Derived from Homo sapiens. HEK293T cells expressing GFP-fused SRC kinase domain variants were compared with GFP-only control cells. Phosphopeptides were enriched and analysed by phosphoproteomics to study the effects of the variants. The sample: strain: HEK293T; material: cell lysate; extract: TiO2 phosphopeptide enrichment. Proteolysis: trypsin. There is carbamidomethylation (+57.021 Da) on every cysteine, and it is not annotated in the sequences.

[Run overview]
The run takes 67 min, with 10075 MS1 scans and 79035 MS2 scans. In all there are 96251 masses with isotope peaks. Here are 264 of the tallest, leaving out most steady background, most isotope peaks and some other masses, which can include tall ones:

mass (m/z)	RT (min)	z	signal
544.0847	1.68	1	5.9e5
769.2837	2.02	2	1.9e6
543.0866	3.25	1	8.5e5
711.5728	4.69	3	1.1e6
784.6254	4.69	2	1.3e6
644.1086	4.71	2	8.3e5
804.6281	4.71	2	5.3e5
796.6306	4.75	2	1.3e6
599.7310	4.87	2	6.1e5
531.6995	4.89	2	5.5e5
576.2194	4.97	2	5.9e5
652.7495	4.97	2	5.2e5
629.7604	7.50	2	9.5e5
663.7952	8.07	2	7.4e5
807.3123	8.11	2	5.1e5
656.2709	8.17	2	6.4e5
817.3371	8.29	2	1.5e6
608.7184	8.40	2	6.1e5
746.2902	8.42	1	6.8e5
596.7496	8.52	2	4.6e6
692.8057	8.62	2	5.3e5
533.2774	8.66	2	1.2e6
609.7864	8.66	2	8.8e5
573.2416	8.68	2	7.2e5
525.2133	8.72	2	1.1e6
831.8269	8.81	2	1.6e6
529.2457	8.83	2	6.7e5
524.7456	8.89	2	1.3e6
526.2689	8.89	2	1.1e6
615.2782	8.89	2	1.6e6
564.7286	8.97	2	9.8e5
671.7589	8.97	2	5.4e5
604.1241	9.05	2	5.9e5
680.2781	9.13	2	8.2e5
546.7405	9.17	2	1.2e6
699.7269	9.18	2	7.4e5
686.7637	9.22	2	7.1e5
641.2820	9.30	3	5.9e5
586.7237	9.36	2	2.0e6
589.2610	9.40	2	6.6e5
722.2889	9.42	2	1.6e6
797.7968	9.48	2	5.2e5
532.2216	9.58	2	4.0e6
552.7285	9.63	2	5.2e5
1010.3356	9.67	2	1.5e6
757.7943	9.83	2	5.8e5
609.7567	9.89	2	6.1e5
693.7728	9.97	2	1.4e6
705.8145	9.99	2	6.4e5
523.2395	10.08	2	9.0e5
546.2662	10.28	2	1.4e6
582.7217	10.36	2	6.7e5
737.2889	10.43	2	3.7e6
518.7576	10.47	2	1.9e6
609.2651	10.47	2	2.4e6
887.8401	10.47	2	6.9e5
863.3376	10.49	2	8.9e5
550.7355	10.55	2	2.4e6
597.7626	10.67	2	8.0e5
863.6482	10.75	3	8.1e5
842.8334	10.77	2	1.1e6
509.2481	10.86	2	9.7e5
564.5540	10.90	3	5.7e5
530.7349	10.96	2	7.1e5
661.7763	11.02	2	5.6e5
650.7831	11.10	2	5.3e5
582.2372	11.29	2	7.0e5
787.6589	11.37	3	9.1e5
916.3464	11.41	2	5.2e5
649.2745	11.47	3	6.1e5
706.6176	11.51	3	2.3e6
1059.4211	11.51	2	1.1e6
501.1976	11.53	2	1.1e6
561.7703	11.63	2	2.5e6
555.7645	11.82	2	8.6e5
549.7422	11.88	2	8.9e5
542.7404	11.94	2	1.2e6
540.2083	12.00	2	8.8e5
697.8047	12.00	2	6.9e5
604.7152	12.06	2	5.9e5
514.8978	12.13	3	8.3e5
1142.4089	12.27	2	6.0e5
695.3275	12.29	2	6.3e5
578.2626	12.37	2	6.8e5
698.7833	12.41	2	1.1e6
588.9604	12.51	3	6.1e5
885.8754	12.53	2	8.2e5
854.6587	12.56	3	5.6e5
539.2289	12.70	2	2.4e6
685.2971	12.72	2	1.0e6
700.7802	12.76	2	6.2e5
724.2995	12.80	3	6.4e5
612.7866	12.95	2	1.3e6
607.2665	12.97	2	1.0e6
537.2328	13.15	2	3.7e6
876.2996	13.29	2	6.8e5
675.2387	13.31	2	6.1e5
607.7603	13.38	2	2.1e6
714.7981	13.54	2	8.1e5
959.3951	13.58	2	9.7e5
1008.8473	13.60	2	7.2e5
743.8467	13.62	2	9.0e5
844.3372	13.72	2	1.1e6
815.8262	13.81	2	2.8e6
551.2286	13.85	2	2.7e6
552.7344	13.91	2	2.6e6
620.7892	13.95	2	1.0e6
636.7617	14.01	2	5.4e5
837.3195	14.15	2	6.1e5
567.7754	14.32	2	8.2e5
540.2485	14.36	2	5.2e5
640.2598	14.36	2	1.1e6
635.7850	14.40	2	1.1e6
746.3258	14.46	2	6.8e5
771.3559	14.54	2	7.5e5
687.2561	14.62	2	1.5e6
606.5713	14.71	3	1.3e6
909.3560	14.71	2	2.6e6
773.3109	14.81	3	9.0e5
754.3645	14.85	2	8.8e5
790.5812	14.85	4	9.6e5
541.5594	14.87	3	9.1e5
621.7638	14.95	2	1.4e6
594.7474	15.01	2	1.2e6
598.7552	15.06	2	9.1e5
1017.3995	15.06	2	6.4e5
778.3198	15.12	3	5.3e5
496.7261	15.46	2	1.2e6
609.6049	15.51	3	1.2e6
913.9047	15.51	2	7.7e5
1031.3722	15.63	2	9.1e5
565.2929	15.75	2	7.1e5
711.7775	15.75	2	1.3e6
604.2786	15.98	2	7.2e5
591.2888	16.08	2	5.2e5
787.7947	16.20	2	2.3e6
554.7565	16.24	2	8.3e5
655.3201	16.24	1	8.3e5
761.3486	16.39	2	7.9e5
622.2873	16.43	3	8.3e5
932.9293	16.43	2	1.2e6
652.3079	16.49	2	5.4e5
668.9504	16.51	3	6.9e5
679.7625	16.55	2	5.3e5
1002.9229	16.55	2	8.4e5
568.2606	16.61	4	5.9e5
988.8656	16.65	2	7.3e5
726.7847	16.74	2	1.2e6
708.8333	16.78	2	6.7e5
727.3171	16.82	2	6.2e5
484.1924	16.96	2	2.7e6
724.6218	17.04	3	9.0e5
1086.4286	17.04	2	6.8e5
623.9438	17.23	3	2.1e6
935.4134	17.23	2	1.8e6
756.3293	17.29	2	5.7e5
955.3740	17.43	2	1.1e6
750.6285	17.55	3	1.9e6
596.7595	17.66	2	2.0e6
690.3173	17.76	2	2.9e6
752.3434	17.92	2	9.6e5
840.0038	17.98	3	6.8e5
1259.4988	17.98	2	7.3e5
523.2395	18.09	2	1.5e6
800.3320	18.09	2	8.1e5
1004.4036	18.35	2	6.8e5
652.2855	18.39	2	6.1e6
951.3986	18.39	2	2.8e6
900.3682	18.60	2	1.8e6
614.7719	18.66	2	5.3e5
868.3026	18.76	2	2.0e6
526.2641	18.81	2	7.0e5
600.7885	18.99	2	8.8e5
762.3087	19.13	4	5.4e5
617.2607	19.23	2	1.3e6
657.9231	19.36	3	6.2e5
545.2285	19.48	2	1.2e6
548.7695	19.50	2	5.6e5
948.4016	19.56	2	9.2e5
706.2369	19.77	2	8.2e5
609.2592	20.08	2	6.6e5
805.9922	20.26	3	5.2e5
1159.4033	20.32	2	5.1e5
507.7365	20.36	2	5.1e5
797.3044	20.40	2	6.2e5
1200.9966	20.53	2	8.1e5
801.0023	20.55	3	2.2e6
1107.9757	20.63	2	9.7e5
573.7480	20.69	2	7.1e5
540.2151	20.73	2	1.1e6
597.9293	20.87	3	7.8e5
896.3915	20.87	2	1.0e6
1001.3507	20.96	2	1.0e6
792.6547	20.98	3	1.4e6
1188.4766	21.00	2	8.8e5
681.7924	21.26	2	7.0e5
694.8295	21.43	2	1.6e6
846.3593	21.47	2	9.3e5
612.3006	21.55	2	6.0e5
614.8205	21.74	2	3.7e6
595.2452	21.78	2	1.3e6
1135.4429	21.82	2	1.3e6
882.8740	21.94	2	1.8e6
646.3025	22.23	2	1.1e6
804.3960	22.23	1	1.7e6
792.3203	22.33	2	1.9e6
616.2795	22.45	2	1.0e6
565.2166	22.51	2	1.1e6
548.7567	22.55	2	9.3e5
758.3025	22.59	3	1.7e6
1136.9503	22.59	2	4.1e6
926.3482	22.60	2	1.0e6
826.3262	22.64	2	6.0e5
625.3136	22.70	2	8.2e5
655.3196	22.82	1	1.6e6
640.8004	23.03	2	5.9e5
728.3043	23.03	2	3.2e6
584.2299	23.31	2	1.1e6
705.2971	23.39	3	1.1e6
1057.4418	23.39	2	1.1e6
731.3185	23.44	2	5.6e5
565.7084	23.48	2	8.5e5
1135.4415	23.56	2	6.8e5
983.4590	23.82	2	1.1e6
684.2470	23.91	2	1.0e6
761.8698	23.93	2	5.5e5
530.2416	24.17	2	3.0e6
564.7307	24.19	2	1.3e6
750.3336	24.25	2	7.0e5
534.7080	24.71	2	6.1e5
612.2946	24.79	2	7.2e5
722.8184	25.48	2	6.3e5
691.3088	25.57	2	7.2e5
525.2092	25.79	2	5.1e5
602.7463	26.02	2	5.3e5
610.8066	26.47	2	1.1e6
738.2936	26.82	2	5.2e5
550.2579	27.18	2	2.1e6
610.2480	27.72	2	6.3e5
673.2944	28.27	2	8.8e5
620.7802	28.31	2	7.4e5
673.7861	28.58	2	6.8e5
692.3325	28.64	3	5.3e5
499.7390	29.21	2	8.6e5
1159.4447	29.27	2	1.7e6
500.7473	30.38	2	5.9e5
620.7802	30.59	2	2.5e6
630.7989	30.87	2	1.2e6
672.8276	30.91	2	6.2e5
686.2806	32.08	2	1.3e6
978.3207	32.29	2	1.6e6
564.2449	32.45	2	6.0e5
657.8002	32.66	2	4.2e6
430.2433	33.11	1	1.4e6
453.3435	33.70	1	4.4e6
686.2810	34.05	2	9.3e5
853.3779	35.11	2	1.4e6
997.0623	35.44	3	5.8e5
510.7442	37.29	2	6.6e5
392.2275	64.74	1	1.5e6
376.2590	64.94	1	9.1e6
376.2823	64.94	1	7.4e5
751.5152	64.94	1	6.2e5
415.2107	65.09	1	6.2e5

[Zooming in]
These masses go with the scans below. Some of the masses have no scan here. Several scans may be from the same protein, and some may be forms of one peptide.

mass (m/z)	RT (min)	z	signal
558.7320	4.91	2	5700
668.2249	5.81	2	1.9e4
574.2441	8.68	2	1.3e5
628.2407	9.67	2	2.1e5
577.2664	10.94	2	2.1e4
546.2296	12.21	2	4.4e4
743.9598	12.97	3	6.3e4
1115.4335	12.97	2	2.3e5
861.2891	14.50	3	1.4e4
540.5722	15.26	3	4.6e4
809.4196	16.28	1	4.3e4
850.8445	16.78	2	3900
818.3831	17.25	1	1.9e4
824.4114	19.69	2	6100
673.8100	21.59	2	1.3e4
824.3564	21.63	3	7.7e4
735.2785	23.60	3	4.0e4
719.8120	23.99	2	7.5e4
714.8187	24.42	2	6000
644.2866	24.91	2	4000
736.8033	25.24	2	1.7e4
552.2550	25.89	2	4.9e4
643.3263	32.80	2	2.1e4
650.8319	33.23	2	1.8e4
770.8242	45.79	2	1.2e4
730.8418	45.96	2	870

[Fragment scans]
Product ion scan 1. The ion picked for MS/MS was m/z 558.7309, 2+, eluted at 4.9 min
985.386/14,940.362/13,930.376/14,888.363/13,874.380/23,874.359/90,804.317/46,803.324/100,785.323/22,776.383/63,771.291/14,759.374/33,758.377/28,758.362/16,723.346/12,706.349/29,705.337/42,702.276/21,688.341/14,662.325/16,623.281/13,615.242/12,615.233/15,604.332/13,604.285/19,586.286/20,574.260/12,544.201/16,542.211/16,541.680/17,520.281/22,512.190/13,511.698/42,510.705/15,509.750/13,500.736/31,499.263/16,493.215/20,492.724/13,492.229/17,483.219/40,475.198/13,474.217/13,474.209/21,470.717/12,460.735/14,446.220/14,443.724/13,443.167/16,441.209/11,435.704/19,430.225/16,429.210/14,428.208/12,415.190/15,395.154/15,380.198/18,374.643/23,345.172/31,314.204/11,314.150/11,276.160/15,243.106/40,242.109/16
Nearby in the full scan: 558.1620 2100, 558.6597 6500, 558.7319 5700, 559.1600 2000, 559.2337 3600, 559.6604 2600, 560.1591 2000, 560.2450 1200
Rank 1: NQATSATS(ph)EK
Estimated probability: 85%
Could also be: NQATSAT(ph)SEK (15%)
These differ only in where the modification sits.
From: Centrosomal protein of 170 kDa (CEP170, Q5SW79)
Ions assigned for the first candidate: 243.11 b2, 276.16 y2, 314.15 b3, 345.17 y3-98, 415.19 b4, 446.22 y4-98, 509.75 p-98^2, 544.20 y4, 604.29 y6-98, 615.24 y5, 702.28 y6, 705.34 y7-98, 776.38 y8-98, 785.32 y7-18, 803.32 y7, 874.36 y8, 985.39 y9-17

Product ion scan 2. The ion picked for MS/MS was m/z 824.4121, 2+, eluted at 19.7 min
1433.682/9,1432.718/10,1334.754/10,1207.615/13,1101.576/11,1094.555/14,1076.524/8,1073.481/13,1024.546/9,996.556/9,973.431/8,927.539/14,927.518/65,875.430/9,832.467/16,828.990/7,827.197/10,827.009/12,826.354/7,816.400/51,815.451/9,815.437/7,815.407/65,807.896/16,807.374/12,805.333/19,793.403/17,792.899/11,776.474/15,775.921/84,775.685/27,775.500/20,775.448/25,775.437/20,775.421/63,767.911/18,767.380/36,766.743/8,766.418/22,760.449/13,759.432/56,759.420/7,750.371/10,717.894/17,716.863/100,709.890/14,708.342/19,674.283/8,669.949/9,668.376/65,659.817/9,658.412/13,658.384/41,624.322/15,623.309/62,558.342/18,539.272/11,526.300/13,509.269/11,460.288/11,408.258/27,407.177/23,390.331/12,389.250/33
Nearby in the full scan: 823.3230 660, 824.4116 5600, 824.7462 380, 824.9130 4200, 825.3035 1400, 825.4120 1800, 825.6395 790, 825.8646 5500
Rank 1: NTPQLS(ph)PATTPANKK
Estimated probability: 99%
From: GTPase-activating protein and VPS9 domain-containing protein 1 (GAPVD1, Q14C86)
Ions assigned: 389.25 y3, 460.29 y4, 623.31 b6-98, 658.38 y6, 659.82 y12-17^2, 708.34 y13-17^2, 716.86 y13^2, 759.43 y7, 767.38 y14^2, 775.42 p-98^2, 815.41 p-18^2, 927.52 y9, 996.56 y10-98, 1073.48 b10-18, 1076.52 y10-18, 1207.62 y11, 1334.75 y13-98, 1432.72 y13

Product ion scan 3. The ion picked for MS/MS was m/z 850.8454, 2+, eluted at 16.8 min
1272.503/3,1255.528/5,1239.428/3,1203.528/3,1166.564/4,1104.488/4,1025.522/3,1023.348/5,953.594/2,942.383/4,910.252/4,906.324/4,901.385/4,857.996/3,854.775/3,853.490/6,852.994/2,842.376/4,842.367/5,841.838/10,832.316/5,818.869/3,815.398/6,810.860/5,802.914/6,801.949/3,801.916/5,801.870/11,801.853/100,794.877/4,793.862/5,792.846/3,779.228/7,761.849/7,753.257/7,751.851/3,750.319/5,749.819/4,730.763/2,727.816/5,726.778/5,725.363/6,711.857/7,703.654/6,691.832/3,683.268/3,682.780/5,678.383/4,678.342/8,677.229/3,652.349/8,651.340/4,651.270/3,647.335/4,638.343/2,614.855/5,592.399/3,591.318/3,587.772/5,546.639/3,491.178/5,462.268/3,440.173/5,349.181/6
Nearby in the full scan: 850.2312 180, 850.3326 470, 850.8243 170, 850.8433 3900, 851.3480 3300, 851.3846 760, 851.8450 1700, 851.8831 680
Rank 1: SDNLS(ph)DSSHSEISSR
Estimated probability: 70%
Could also be: S(ph)DNLSDSSHSEISSR (20%)
These differ only in where the modification sits.
From: Rap guanine nucleotide exchange factor 6 (RAPGEF6, Q8TEU7)
Ions assigned for the first candidate: 349.18 y3, 462.27 y4, 591.32 y5, 678.34 y6, 749.82 y13^2, 750.32 y13^2+i, 801.85 p-98^2, 815.40 y7, 841.84 p-18^2, 1023.35 b9, 1104.49 y10, 1239.43 b11

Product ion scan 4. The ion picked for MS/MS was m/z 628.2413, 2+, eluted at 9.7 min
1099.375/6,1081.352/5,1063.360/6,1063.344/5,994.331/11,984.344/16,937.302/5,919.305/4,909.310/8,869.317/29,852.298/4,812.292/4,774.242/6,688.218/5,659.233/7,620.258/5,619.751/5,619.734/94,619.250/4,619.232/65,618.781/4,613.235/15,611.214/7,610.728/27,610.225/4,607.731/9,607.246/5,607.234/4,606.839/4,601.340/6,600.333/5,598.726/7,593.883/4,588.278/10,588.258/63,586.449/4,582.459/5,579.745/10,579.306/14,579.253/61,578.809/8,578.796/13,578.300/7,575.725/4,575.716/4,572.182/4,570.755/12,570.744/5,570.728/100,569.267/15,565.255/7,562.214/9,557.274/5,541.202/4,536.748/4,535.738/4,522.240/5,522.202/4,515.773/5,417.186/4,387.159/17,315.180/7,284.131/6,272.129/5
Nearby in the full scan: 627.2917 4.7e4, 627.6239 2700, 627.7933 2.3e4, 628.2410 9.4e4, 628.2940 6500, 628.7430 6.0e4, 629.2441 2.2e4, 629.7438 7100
Rank 1: DRDGY(ph)SYGSR
Estimated probability: 95%
From: Serine/arginine-rich splicing factor 6 (SRSF6, Q13247)
Ions assigned: 387.16 b3, 562.21 y9-17^2, 569.27 y5, 570.73 y9^2, 572.18 internal RDGY(ph), 579.25 p-98^2, 619.23 p-18^2, 619.73 p-17^2, 774.24 b6, 812.29 y6, 852.30 y7-17, 869.32 y7, 909.31 a7, 919.31 b7-18, 937.30 b7, 984.34 y8, 994.33 b8, 1063.34 b9-18, 1081.35 b9

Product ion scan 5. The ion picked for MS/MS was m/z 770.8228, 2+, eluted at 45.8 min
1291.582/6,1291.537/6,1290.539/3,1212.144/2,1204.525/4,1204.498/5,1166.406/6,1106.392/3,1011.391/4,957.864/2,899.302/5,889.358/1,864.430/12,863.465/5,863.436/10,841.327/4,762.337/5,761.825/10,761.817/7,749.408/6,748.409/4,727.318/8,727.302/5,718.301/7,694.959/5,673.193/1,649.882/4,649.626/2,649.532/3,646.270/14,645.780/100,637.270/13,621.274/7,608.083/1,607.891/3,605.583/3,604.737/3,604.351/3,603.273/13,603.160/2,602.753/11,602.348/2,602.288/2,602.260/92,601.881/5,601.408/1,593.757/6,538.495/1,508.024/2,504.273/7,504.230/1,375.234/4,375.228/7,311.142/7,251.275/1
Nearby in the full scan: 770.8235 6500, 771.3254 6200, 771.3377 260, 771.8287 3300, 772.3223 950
Rank 1: SYSPY(ph)DMLESIR
Estimated probability: 99%
From: Annexin A2 (ANXA2, P07355) (or a close relative)
Ions assigned: 375.23 y3, 504.27 y4, 593.76 y9-17^2, 602.26 y9^2, 637.27 y10-17^2, 645.78 y10^2, 718.30 y11-18^2, 727.30 y11^2, 748.41 y6, 761.82 p-18^2, 863.44 y7, 1166.41 b9, 1290.54 y10

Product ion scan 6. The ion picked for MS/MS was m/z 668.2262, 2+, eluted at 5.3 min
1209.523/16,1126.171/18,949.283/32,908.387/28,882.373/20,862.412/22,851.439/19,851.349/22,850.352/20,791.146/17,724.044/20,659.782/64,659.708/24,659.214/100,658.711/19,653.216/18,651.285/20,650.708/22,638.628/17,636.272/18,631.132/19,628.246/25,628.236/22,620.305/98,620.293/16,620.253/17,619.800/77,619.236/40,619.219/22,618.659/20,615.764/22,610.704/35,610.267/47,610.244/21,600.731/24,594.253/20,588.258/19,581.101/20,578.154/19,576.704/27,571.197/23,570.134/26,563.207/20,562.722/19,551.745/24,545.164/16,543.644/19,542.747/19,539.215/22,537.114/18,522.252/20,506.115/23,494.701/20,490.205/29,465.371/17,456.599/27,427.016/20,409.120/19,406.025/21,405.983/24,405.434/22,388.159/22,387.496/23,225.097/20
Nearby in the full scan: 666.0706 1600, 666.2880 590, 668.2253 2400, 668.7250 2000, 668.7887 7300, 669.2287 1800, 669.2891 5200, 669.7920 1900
Rank 1: DRDGY(ph)SY(ph)GSR
Estimated probability: 25%
Could also be: DRDGY(ph)S(ph)YGSR (15%); DRDGYS(ph)Y(ph)GSR (10%); something else (50%)
These differ only in where the modification sits.
From: Serine/arginine-rich splicing factor 6 (SRSF6, Q13247), if the peptide is right
Ions assigned for the first candidate: 610.70 y9^2, 619.24 p-98^2, 659.21 p-18^2, 659.71 p-17^2, 949.28 y7

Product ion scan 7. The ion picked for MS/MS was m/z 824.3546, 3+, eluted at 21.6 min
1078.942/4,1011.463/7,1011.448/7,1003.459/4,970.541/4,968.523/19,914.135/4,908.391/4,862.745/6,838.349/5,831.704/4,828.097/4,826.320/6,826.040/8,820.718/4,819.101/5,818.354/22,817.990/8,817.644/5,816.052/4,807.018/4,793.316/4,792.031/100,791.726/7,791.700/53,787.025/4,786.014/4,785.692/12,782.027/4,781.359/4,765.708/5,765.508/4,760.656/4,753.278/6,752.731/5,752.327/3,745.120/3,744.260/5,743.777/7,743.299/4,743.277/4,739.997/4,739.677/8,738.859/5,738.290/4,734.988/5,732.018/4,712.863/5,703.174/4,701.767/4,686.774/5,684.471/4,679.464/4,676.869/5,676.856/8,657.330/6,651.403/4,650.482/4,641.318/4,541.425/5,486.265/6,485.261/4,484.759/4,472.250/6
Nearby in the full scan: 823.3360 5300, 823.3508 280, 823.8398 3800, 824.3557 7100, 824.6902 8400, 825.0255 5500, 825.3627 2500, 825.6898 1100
Rank 1: SSPVNNHHS(ph)PGQT(ph)PTLGQPEAR
Estimated probability: 15%
Could also be: SS(ph)PVNNHHSPGQT(ph)PTLGQPEAR (10%); S(ph)SPVNNHHSPGQT(ph)PTLGQPEAR (10%); S(ph)SPVNNHHS(ph)PGQTPTLGQPEAR (10%); something else (55%)
These differ only in where the modification sits.
From: Centrosomal protein of 170 kDa (CEP170, Q5SW79) (or a close relative), if the peptide is right
Ions assigned for the first candidate: 472.25 y4, 484.76 y9^2, 485.26 y9^2+i, 657.33 y6, 743.28 b13-18^2, 743.78 b13-18^2+i, 791.70 p-98^3, 792.03 p-98^3+i, 818.35 p-18^3, 968.52 y9

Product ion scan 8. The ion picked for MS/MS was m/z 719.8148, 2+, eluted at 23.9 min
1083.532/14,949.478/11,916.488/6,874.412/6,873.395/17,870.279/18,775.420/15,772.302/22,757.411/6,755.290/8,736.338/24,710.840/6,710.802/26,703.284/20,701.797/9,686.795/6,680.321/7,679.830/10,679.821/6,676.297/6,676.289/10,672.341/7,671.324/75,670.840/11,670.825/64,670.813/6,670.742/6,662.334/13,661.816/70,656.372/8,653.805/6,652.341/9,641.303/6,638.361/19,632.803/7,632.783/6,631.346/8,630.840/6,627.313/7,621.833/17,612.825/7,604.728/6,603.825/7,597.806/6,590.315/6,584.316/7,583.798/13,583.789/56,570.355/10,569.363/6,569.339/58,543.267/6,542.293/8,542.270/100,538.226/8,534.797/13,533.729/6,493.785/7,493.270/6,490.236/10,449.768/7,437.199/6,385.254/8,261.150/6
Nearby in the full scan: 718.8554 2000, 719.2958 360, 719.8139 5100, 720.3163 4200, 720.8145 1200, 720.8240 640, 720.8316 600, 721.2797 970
Rank 1: SST(ph)PLHS(ph)PSPIR
Estimated probability: 98%
From: BAG family molecular chaperone regulator 3 (BAG3, O95817)
Ions assigned: 385.25 y3, 437.20 y7^2, 542.27 y9^2, 569.34 y5, 583.79 y10-98^2, 627.31 y11-98^2, 632.78 y10^2, 638.36 y6-98, 670.83 p-98^2, 671.32 p-98^2+i, 676.30 y11^2, 703.28 b6, 710.80 p-18^2, 736.34 y6, 772.30 b7-98, 775.42 y7-98, 870.28 b7, 873.40 y7, 1083.53 y9

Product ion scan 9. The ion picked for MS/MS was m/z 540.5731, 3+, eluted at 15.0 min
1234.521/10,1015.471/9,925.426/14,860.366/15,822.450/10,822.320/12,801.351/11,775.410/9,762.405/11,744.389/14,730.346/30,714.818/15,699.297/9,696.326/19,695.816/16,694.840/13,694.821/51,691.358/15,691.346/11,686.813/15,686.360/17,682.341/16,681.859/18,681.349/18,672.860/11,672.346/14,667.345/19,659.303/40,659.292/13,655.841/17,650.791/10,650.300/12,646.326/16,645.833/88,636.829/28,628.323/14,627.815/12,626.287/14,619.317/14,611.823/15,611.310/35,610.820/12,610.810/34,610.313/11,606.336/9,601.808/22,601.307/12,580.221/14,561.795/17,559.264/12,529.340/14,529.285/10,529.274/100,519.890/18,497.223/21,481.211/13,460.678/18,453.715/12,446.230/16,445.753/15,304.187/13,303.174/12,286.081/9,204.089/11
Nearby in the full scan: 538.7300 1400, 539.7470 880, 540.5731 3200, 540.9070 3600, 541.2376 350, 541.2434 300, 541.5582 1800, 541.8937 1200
Rank 1: CAAPRPPSSS(ph)PEQR
Estimated probability: 45%
Could also be: CAAPRPPSS(ph)SPEQR (30%); CAAPRPPS(ph)SSPEQR (10%)
These differ only in where the modification sits.
From: Serine/threonine-protein phosphatase 6 regulatory subunit 3 (PPP6R3, Q5H9R7)
Ions assigned for the first candidate: 453.72 b9-18^2, 529.27 y4, 610.31 y11-98^2, 610.82 y11-98^2+i, 645.83 y12-98^2, 650.30 y11-18^2, 650.79 y11-17^2, 659.30 y11^2, 681.35 y13-98^2, 694.82 y12^2, 730.35 y13^2

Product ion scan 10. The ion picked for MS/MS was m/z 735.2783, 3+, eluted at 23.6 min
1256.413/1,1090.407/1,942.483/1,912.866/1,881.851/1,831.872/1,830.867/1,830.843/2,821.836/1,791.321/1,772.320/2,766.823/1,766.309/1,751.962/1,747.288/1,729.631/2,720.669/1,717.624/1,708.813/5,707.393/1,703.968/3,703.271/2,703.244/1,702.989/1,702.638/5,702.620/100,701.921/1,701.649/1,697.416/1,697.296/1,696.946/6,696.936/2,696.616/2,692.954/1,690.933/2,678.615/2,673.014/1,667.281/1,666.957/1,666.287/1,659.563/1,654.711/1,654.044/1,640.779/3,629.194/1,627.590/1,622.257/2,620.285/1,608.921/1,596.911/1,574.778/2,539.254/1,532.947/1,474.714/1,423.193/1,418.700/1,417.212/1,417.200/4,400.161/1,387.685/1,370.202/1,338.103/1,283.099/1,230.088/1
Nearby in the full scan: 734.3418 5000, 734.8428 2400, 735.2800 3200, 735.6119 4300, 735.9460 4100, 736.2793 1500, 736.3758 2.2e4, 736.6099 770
Rank 1: (ac)-SNGY(ph)EDHMAEDCRGDIGR
Estimated probability: 70%
Could also be: (ac)-S(ph)NGYEDHMAEDCRGDIGR (20%)
These differ only in where the modification sits.
From: ELAV-like protein 1 (ELAVL1, Q15717)
Ions assigned for the first candidate: 283.10 b3-18, 417.20 y7^2, 474.71 y8^2, 702.62 p-98^3, 708.81 y12^2, 766.31 y13^2, 821.84 y14-18^2, 830.84 y14^2, 1256.41 b10

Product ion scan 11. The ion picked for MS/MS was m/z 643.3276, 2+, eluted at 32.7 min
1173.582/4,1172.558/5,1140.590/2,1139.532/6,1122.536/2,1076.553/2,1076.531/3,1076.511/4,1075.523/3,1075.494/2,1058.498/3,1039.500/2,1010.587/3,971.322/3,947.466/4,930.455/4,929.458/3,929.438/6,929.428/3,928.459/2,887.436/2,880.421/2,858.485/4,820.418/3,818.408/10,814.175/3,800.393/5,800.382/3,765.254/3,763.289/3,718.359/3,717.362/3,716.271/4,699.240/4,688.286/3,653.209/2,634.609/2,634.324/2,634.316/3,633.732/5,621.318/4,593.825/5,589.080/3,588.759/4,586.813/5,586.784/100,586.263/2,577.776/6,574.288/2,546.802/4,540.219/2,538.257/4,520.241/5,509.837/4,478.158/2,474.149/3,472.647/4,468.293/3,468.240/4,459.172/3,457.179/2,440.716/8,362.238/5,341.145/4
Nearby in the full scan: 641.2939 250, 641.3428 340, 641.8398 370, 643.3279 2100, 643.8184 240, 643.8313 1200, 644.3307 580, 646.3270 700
Rank 1: IPEQTY(ph)ITLK
Estimated probability: 98%
From: Centrosomal protein of 170 kDa (CEP170, Q5SW79)
Ions assigned: 468.24 b4, 538.26 y8^2, 577.78 y9-18^2, 586.78 y9^2, 634.32 p-18^2, 699.24 internal PEQTY(ph), 717.36 y5, 800.39 y6-18, 818.41 y6, 928.46 y7-18, 929.44 y7-17, 1058.50 y8-17, 1075.49 y8, 1139.53 b9, 1172.56 y9

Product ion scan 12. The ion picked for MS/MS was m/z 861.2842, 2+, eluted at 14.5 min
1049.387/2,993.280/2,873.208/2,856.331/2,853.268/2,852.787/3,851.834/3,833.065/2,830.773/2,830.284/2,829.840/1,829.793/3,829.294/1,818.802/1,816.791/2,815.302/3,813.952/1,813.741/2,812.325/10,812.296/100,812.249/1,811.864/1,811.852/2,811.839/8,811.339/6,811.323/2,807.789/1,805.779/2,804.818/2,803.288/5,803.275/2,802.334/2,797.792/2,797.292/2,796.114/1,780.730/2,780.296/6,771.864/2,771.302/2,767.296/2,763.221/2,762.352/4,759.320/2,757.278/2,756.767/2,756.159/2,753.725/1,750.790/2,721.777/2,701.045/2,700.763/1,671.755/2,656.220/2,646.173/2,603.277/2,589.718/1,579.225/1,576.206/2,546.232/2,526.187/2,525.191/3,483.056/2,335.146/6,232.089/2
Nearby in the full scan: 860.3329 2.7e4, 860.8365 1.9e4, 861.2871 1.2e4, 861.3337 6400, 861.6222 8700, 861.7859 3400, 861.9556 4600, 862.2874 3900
Rank 1: (ac)-SNGY(ph)EDHM(ox)AEDCR
Estimated probability: 80%
Could also be: (ac)-S(ph)NGYEDHM(ox)AEDCR (10%)
These differ only in where the modification sits.
From: ELAV-like protein 1 (ELAVL1, Q15717)
Ions assigned for the first candidate: 335.15 y2, 525.19 y8^2, 579.23 y4, 589.72 y9^2, 797.29 y6, 812.30 p-98^2, 1049.39 y8

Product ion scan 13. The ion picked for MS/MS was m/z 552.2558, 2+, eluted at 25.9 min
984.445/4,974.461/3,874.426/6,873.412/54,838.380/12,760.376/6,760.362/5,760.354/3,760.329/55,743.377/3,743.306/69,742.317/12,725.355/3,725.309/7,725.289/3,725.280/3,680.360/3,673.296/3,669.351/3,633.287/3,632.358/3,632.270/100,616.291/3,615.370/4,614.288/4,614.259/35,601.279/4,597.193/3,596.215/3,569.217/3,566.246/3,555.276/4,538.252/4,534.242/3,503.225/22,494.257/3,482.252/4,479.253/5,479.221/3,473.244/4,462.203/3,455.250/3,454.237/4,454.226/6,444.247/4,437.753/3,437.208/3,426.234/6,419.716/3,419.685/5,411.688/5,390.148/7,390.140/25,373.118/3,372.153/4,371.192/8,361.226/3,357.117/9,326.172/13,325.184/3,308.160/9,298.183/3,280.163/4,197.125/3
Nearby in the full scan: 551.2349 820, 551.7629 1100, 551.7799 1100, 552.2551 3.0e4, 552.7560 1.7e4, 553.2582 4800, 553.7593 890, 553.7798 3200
Rank 1: ETLQELY(ph)K
Estimated probability: 99%
From: RING-type E3 ubiquitin-protein ligase PPIL2 (PPIL2, Q13356)
Ions assigned: 326.17 b3-18, 371.19 internal LQE, 372.15 y5-17^2, 373.12 y2-17, 390.14 y2, 437.21 y6^2, 454.23 b4-18, 479.22 y7-17^2, 503.23 y3, 601.28 b5, 614.26 y4-18, 632.27 y4, 742.32 y5-18, 743.31 y5-17, 760.33 y5, 873.41 y6, 974.46 y7

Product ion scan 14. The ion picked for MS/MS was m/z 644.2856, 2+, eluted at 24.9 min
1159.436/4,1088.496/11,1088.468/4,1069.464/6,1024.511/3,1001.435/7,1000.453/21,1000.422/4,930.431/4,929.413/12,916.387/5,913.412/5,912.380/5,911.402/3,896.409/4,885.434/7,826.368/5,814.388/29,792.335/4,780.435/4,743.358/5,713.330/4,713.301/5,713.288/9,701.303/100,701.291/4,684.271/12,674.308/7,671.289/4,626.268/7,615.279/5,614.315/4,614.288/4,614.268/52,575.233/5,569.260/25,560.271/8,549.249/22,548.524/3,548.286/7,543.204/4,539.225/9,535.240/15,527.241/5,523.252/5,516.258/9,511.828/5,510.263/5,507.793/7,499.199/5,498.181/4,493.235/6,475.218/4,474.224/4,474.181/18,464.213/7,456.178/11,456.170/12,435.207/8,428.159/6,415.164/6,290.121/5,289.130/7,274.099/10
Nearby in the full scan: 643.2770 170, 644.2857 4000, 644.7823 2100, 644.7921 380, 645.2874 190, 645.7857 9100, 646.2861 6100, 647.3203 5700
Rank 1: EASADLSPY(ph)VR
Estimated probability: 99%
From: AP-3 complex subunit beta-1 (AP3B1, O00203)
Ions assigned: 456.17 b5-18, 474.18 b5, 535.24 y9-18^2, 569.26 b6-18, 614.27 y4, 674.31 b7, 684.27 y5-17, 701.30 y5, 814.39 y6, 911.40 y7-18, 912.38 y7-17, 929.41 y7, 1000.45 y8, 1069.46 y9-18

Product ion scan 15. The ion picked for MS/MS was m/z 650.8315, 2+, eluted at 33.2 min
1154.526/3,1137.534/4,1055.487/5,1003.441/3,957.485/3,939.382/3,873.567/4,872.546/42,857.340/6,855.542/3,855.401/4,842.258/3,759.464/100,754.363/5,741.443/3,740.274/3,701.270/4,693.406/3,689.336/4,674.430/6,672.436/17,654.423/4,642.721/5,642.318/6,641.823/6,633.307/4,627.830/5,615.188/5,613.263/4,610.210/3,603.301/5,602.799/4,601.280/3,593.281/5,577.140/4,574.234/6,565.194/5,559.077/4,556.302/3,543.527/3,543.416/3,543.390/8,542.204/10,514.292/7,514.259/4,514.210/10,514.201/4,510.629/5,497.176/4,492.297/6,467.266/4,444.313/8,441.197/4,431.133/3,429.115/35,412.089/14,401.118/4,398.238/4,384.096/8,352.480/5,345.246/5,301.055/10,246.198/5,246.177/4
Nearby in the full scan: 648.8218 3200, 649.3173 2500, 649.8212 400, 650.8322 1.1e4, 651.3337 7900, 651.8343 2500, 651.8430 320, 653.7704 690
Rank 1: Y(ph)GQISEVVVVK
Estimated probability: 99%
From: Cold-inducible RNA-binding protein (CIRBP, Q14011)
Ions assigned: 246.18 y2, 301.06 b2, 345.25 y3, 401.12 a3, 412.09 b3-17, 429.12 b3, 444.31 y4, 492.30 y9-17^2, 514.20 a4, 542.20 b4, 543.39 y5, 641.82 p-18^2, 642.32 p-17^2, 654.42 y6-18, 672.44 y6, 740.27 b6-18, 741.44 y7-18, 759.46 y7, 857.34 b7, 872.55 y8, 939.38 b8-17, 1055.49 b9, 1137.53 b10-17, 1154.53 b10

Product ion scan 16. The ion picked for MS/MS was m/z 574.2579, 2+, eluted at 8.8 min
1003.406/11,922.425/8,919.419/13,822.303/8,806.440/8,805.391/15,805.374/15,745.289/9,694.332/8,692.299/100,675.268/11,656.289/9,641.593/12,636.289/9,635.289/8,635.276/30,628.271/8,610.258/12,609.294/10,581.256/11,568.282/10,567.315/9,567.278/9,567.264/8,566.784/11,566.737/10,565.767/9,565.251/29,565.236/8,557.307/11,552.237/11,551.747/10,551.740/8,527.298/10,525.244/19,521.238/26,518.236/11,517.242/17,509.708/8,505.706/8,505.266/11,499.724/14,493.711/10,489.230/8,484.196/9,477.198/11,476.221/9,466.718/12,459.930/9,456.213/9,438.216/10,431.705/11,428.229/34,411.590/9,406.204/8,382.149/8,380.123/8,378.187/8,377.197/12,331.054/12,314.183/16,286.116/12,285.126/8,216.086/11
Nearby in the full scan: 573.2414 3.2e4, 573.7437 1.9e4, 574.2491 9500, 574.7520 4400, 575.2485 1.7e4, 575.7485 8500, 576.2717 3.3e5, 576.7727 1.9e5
Rank 1: GGGGGGLGNN(deam)GSSR
Estimated probability: 95%
From: Zinc finger and BTB domain-containing protein 10 (ZBTB10, Q96DT7)
Ions assigned: 286.12 b5, 406.20 y4, 428.23 a7, 431.71 y9^2, 438.22 b7-18, 456.21 b7, 517.24 y12^2, 521.24 y5, 565.25 p-18^2, 610.26 b9-17, 635.28 y6, 675.27 y7-17, 692.30 y7, 805.37 y8, 919.42 y10

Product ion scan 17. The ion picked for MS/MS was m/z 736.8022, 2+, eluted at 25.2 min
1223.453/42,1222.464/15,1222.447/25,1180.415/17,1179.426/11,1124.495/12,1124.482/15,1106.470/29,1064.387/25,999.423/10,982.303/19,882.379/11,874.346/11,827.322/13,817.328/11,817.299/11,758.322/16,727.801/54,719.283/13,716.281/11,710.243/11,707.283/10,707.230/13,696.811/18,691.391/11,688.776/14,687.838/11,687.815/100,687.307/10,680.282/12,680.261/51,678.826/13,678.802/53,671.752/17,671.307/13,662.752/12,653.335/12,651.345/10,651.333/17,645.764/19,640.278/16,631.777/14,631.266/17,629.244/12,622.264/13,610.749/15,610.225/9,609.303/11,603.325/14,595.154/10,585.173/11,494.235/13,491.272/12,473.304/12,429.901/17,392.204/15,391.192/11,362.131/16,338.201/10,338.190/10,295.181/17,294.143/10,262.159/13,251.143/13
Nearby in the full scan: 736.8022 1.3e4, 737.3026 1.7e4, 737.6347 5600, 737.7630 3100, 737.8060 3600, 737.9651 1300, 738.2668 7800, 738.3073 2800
Rank 1: IHSSS(ph)DDEIDFK
Estimated probability: 35%
Could also be: IHS(ph)SSDDEIDFK (35%); IHSS(ph)SDDEIDFK (25%)
These differ only in where the modification sits.
From: Serine/threonine-protein phosphatase 6 regulatory subunit 3 (PPP6R3, Q5H9R7)
Ions assigned for the first candidate: 391.19 y3-18, 494.24 b5-98, 631.27 y11-98^2, 651.33 y5, 671.75 y11-17^2, 680.26 y11^2, 687.82 p-98^2, 707.23 b6, 727.80 p-18^2, 1064.39 b9, 1124.48 y10-98, 1179.43 b10, 1222.45 y10

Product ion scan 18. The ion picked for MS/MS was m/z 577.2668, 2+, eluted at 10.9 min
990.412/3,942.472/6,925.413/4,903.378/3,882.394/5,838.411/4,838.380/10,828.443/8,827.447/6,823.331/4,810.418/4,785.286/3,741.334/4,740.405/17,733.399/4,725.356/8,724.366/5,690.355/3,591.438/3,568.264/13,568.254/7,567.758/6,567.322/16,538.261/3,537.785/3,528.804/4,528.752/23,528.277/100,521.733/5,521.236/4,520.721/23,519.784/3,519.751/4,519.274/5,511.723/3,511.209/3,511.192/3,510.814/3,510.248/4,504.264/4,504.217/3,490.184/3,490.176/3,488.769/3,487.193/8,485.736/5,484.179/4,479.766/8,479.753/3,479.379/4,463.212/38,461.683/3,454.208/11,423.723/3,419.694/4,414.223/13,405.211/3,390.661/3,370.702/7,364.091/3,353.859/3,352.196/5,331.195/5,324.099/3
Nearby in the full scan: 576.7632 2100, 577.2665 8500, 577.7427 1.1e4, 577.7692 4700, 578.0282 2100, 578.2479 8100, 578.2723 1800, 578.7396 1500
Rank 1: LDSPSRS(ph)PSK
Estimated probability: 65%
Could also be: LDSPS(ph)RSPSK (30%)
These differ only in where the modification sits.
From: Phospholipid transfer protein C2CD2L (C2CD2L, O14523)
Ions assigned for the first candidate: 331.20 y3, 370.70 y7-98^2, 414.22 y8-98^2, 419.69 y7^2, 454.21 y8-18^2, 463.21 y8^2, 504.22 b9^2, 511.72 y9-18^2, 520.72 y9^2, 528.28 p-98^2, 568.26 p-18^2, 725.36 b7-98, 740.41 y7-98, 741.33 y6, 823.33 b7, 827.45 y8-98, 838.38 y7, 903.38 b8-17, 925.41 y8, 942.47 y9-98, 990.41 b9-17

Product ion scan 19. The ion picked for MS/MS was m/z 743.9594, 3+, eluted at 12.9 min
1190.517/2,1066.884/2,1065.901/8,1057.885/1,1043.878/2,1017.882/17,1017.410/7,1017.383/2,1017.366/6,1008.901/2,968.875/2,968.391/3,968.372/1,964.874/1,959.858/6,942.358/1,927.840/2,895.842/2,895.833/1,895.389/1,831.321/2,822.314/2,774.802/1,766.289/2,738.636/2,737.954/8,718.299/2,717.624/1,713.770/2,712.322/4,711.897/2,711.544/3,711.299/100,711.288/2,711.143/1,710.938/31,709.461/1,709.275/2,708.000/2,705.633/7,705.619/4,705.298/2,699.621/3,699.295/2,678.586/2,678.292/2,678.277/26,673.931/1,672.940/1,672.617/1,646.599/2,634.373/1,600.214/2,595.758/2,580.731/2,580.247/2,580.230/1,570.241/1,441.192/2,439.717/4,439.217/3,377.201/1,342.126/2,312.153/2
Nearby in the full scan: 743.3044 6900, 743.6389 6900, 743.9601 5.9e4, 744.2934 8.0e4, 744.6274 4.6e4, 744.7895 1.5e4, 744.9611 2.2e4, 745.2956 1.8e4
Rank 1: VPDEEENEES(ph)DNEKETEK
Estimated probability: 95%
From: DNA topoisomerase 2-alpha (TOP2A, P11388)
Ions assigned: 312.15 b3, 377.20 y3, 439.22 y7^2, 439.72 y7^2+i, 441.19 b4, 570.24 b5, 580.23 y9^2, 595.76 y10-98^2, 600.21 internal PDEEE, 678.59 y16^3, 699.30 b6, 709.28 y11^2, 710.94 y17^3, 711.30 p-98^3, 737.95 p-18^3, 766.29 y12^2, 822.31 y13-17^2, 942.36 b8, 959.86 y15^2, 968.39 y16-98^2, 1017.37 y16^2, 1065.90 y17^2, 1190.52 y10-98

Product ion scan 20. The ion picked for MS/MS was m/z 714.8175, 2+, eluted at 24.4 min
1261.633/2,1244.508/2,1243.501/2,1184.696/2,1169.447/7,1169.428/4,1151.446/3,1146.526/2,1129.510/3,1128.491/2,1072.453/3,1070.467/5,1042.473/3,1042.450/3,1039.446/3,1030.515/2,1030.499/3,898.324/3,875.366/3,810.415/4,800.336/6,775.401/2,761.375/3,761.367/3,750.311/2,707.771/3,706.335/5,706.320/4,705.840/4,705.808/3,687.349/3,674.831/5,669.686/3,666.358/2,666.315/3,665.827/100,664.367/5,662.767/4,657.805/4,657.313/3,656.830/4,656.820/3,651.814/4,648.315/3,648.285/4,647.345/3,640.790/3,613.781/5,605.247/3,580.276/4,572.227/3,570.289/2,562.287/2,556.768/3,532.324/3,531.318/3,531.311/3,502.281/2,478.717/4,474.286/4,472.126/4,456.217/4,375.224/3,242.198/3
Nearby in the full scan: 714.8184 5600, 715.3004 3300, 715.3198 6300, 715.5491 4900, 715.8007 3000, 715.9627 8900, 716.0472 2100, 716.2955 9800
Rank 1: GKDSLS(ph)DDGVDLK
Estimated probability: 65%
Could also be: GKDS(ph)LSDDGVDLK (35%)
These differ only in where the modification sits.
From: Tyrosine-protein kinase Lyn (LYN, P07948)
Ions assigned for the first candidate: 375.22 y3, 474.29 y4, 478.72 b10-98^2, 531.31 y5, 570.29 b6-98, 665.83 p-98^2, 705.81 p-18^2, 761.37 y7, 800.34 b8-98, 898.32 b8, 1030.50 y10-98, 1128.49 y10, 1151.45 b11-18, 1169.43 b11, 1243.50 y11, 1244.51 y11+i

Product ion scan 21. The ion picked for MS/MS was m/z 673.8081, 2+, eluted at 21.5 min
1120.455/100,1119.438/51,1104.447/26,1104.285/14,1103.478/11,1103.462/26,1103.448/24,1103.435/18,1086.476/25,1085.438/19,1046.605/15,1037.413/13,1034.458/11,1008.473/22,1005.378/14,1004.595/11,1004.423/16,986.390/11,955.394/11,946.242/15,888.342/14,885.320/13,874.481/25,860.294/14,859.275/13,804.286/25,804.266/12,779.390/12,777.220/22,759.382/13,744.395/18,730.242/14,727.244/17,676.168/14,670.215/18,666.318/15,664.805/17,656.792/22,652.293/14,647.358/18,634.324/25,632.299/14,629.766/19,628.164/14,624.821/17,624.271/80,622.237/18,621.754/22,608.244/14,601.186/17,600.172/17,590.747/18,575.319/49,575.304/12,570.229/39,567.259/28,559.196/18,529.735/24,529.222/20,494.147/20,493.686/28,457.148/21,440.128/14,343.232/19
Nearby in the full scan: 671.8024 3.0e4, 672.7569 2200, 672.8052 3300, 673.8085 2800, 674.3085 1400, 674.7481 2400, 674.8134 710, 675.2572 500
Rank 1: VKGEY(ph)DMTVPK
Estimated probability: 99%
From: Neuroblast differentiation-associated protein AHNAK (AHNAK, Q09666)
Ions assigned: 343.23 y3, 493.69 b8-18^2, 575.32 y5, 624.27 y10^2, 624.82 p-98^2, 664.81 p-18^2, 885.32 b7-18, 1085.44 b9-18, 1103.45 b9, 1119.44 y9

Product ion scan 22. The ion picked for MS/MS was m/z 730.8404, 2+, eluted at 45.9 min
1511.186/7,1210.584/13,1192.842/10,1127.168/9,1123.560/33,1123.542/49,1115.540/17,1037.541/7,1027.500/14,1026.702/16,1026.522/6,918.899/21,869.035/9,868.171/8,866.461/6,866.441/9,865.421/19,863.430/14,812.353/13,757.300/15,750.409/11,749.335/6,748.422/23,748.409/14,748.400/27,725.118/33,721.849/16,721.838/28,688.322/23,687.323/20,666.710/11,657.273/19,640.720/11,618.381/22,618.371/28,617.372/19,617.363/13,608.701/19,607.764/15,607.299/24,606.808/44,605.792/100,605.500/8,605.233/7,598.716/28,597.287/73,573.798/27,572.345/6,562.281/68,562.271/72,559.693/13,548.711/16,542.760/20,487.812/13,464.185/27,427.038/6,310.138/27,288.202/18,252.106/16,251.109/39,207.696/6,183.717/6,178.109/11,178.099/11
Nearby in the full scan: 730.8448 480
Against scan 5, the neutral mass is about 79.96 Da lighter. Recurring here: that scan's y6 and y7. Shifted by that mass, divided by the ion's charge: that scan's y9^2 to 562.28, y10 to 1210.58, y10^2 to 605.79, y11^2 to 687.32.
Rank 1: SYSPYDMLESIR
Estimated probability: 99%
From: Annexin A2 (ANXA2, P07355) (or a close relative)
Ions assigned: 288.20 y2, 310.14 a3, 562.28 y9^2, 597.29 y10-17^2, 605.79 y10^2, 617.36 y5, 687.32 y11^2, 721.84 p-18^2, 748.40 y6, 863.43 y7, 1123.54 y9, 1210.58 y10

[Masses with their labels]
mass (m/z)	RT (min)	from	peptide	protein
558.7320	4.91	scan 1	NQATSATS(ph)EK (site uncertain)	CEP170
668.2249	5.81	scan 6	DRDGY(ph)SY(ph)GSR (only a guess)	SRSF6, if the peptide is right
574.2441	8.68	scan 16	GGGGGGLGNN(deam)GSSR	ZBTB10
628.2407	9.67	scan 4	DRDGY(ph)SYGSR	SRSF6
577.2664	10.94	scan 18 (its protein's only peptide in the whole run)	LDSPSRS(ph)PSK (site uncertain)	C2CD2L (rests on one peptide)
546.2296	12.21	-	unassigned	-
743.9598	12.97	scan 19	VPDEEENEES(ph)DNEKETEK	TOP2A
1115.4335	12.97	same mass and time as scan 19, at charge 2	VPDEEENEES(ph)DNEKETEK	TOP2A
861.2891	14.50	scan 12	(ac)-SNGY(ph)EDHM(ox)AEDCR (site uncertain)	ELAVL1
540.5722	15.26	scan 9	CAAPRPPSSS(ph)PEQR (site uncertain)	PPP6R3
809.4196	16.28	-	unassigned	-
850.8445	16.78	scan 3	SDNLS(ph)DSSHSEISSR (site uncertain)	RAPGEF6
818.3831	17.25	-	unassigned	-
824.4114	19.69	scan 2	NTPQLS(ph)PATTPANKK	GAPVD1
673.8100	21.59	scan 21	VKGEY(ph)DMTVPK	AHNAK
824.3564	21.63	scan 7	SSPVNNHHS(ph)PGQT(ph)PTLGQPEAR (only a guess)	CEP170 (or a close relative), if the peptide is right
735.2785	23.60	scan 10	(ac)-SNGY(ph)EDHMAEDCRGDIGR (site uncertain)	ELAVL1
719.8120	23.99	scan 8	SST(ph)PLHS(ph)PSPIR	BAG3
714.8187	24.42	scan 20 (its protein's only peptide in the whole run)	GKDSLS(ph)DDGVDLK (site uncertain)	LYN (rests on one peptide)
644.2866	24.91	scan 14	EASADLSPY(ph)VR	AP3B1
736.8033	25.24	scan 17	IHSSS(ph)DDEIDFK (site uncertain)	PPP6R3
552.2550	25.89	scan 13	ETLQELY(ph)K	PPIL2
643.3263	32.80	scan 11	IPEQTY(ph)ITLK	CEP170
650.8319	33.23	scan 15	Y(ph)GQISEVVVVK	CIRBP
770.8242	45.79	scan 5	SYSPY(ph)DMLESIR	ANXA2 (or a close relative)
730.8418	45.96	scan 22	SYSPYDMLESIR	ANXA2 (or a close relative)

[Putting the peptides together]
- Scans 1 and 11: 2 peptides of Centrosomal protein of 170 kDa (CEP170, Q5SW79). These scans cover residues 73-82 and 481-490 of its 1584 residues. Scan 7 may belong here too.
- Scans 9 and 17: 2 peptides of Serine/threonine-protein phosphatase 6 regulatory subunit 3 (PPP6R3, Q5H9R7). These scans cover residues 521-532 and 844-857 of its 873 residues.
- Scans 10 and 12: 2 peptides of ELAV-like protein 1 (ELAVL1, Q15717). These scans cover residues 2-19 of its 326 residues.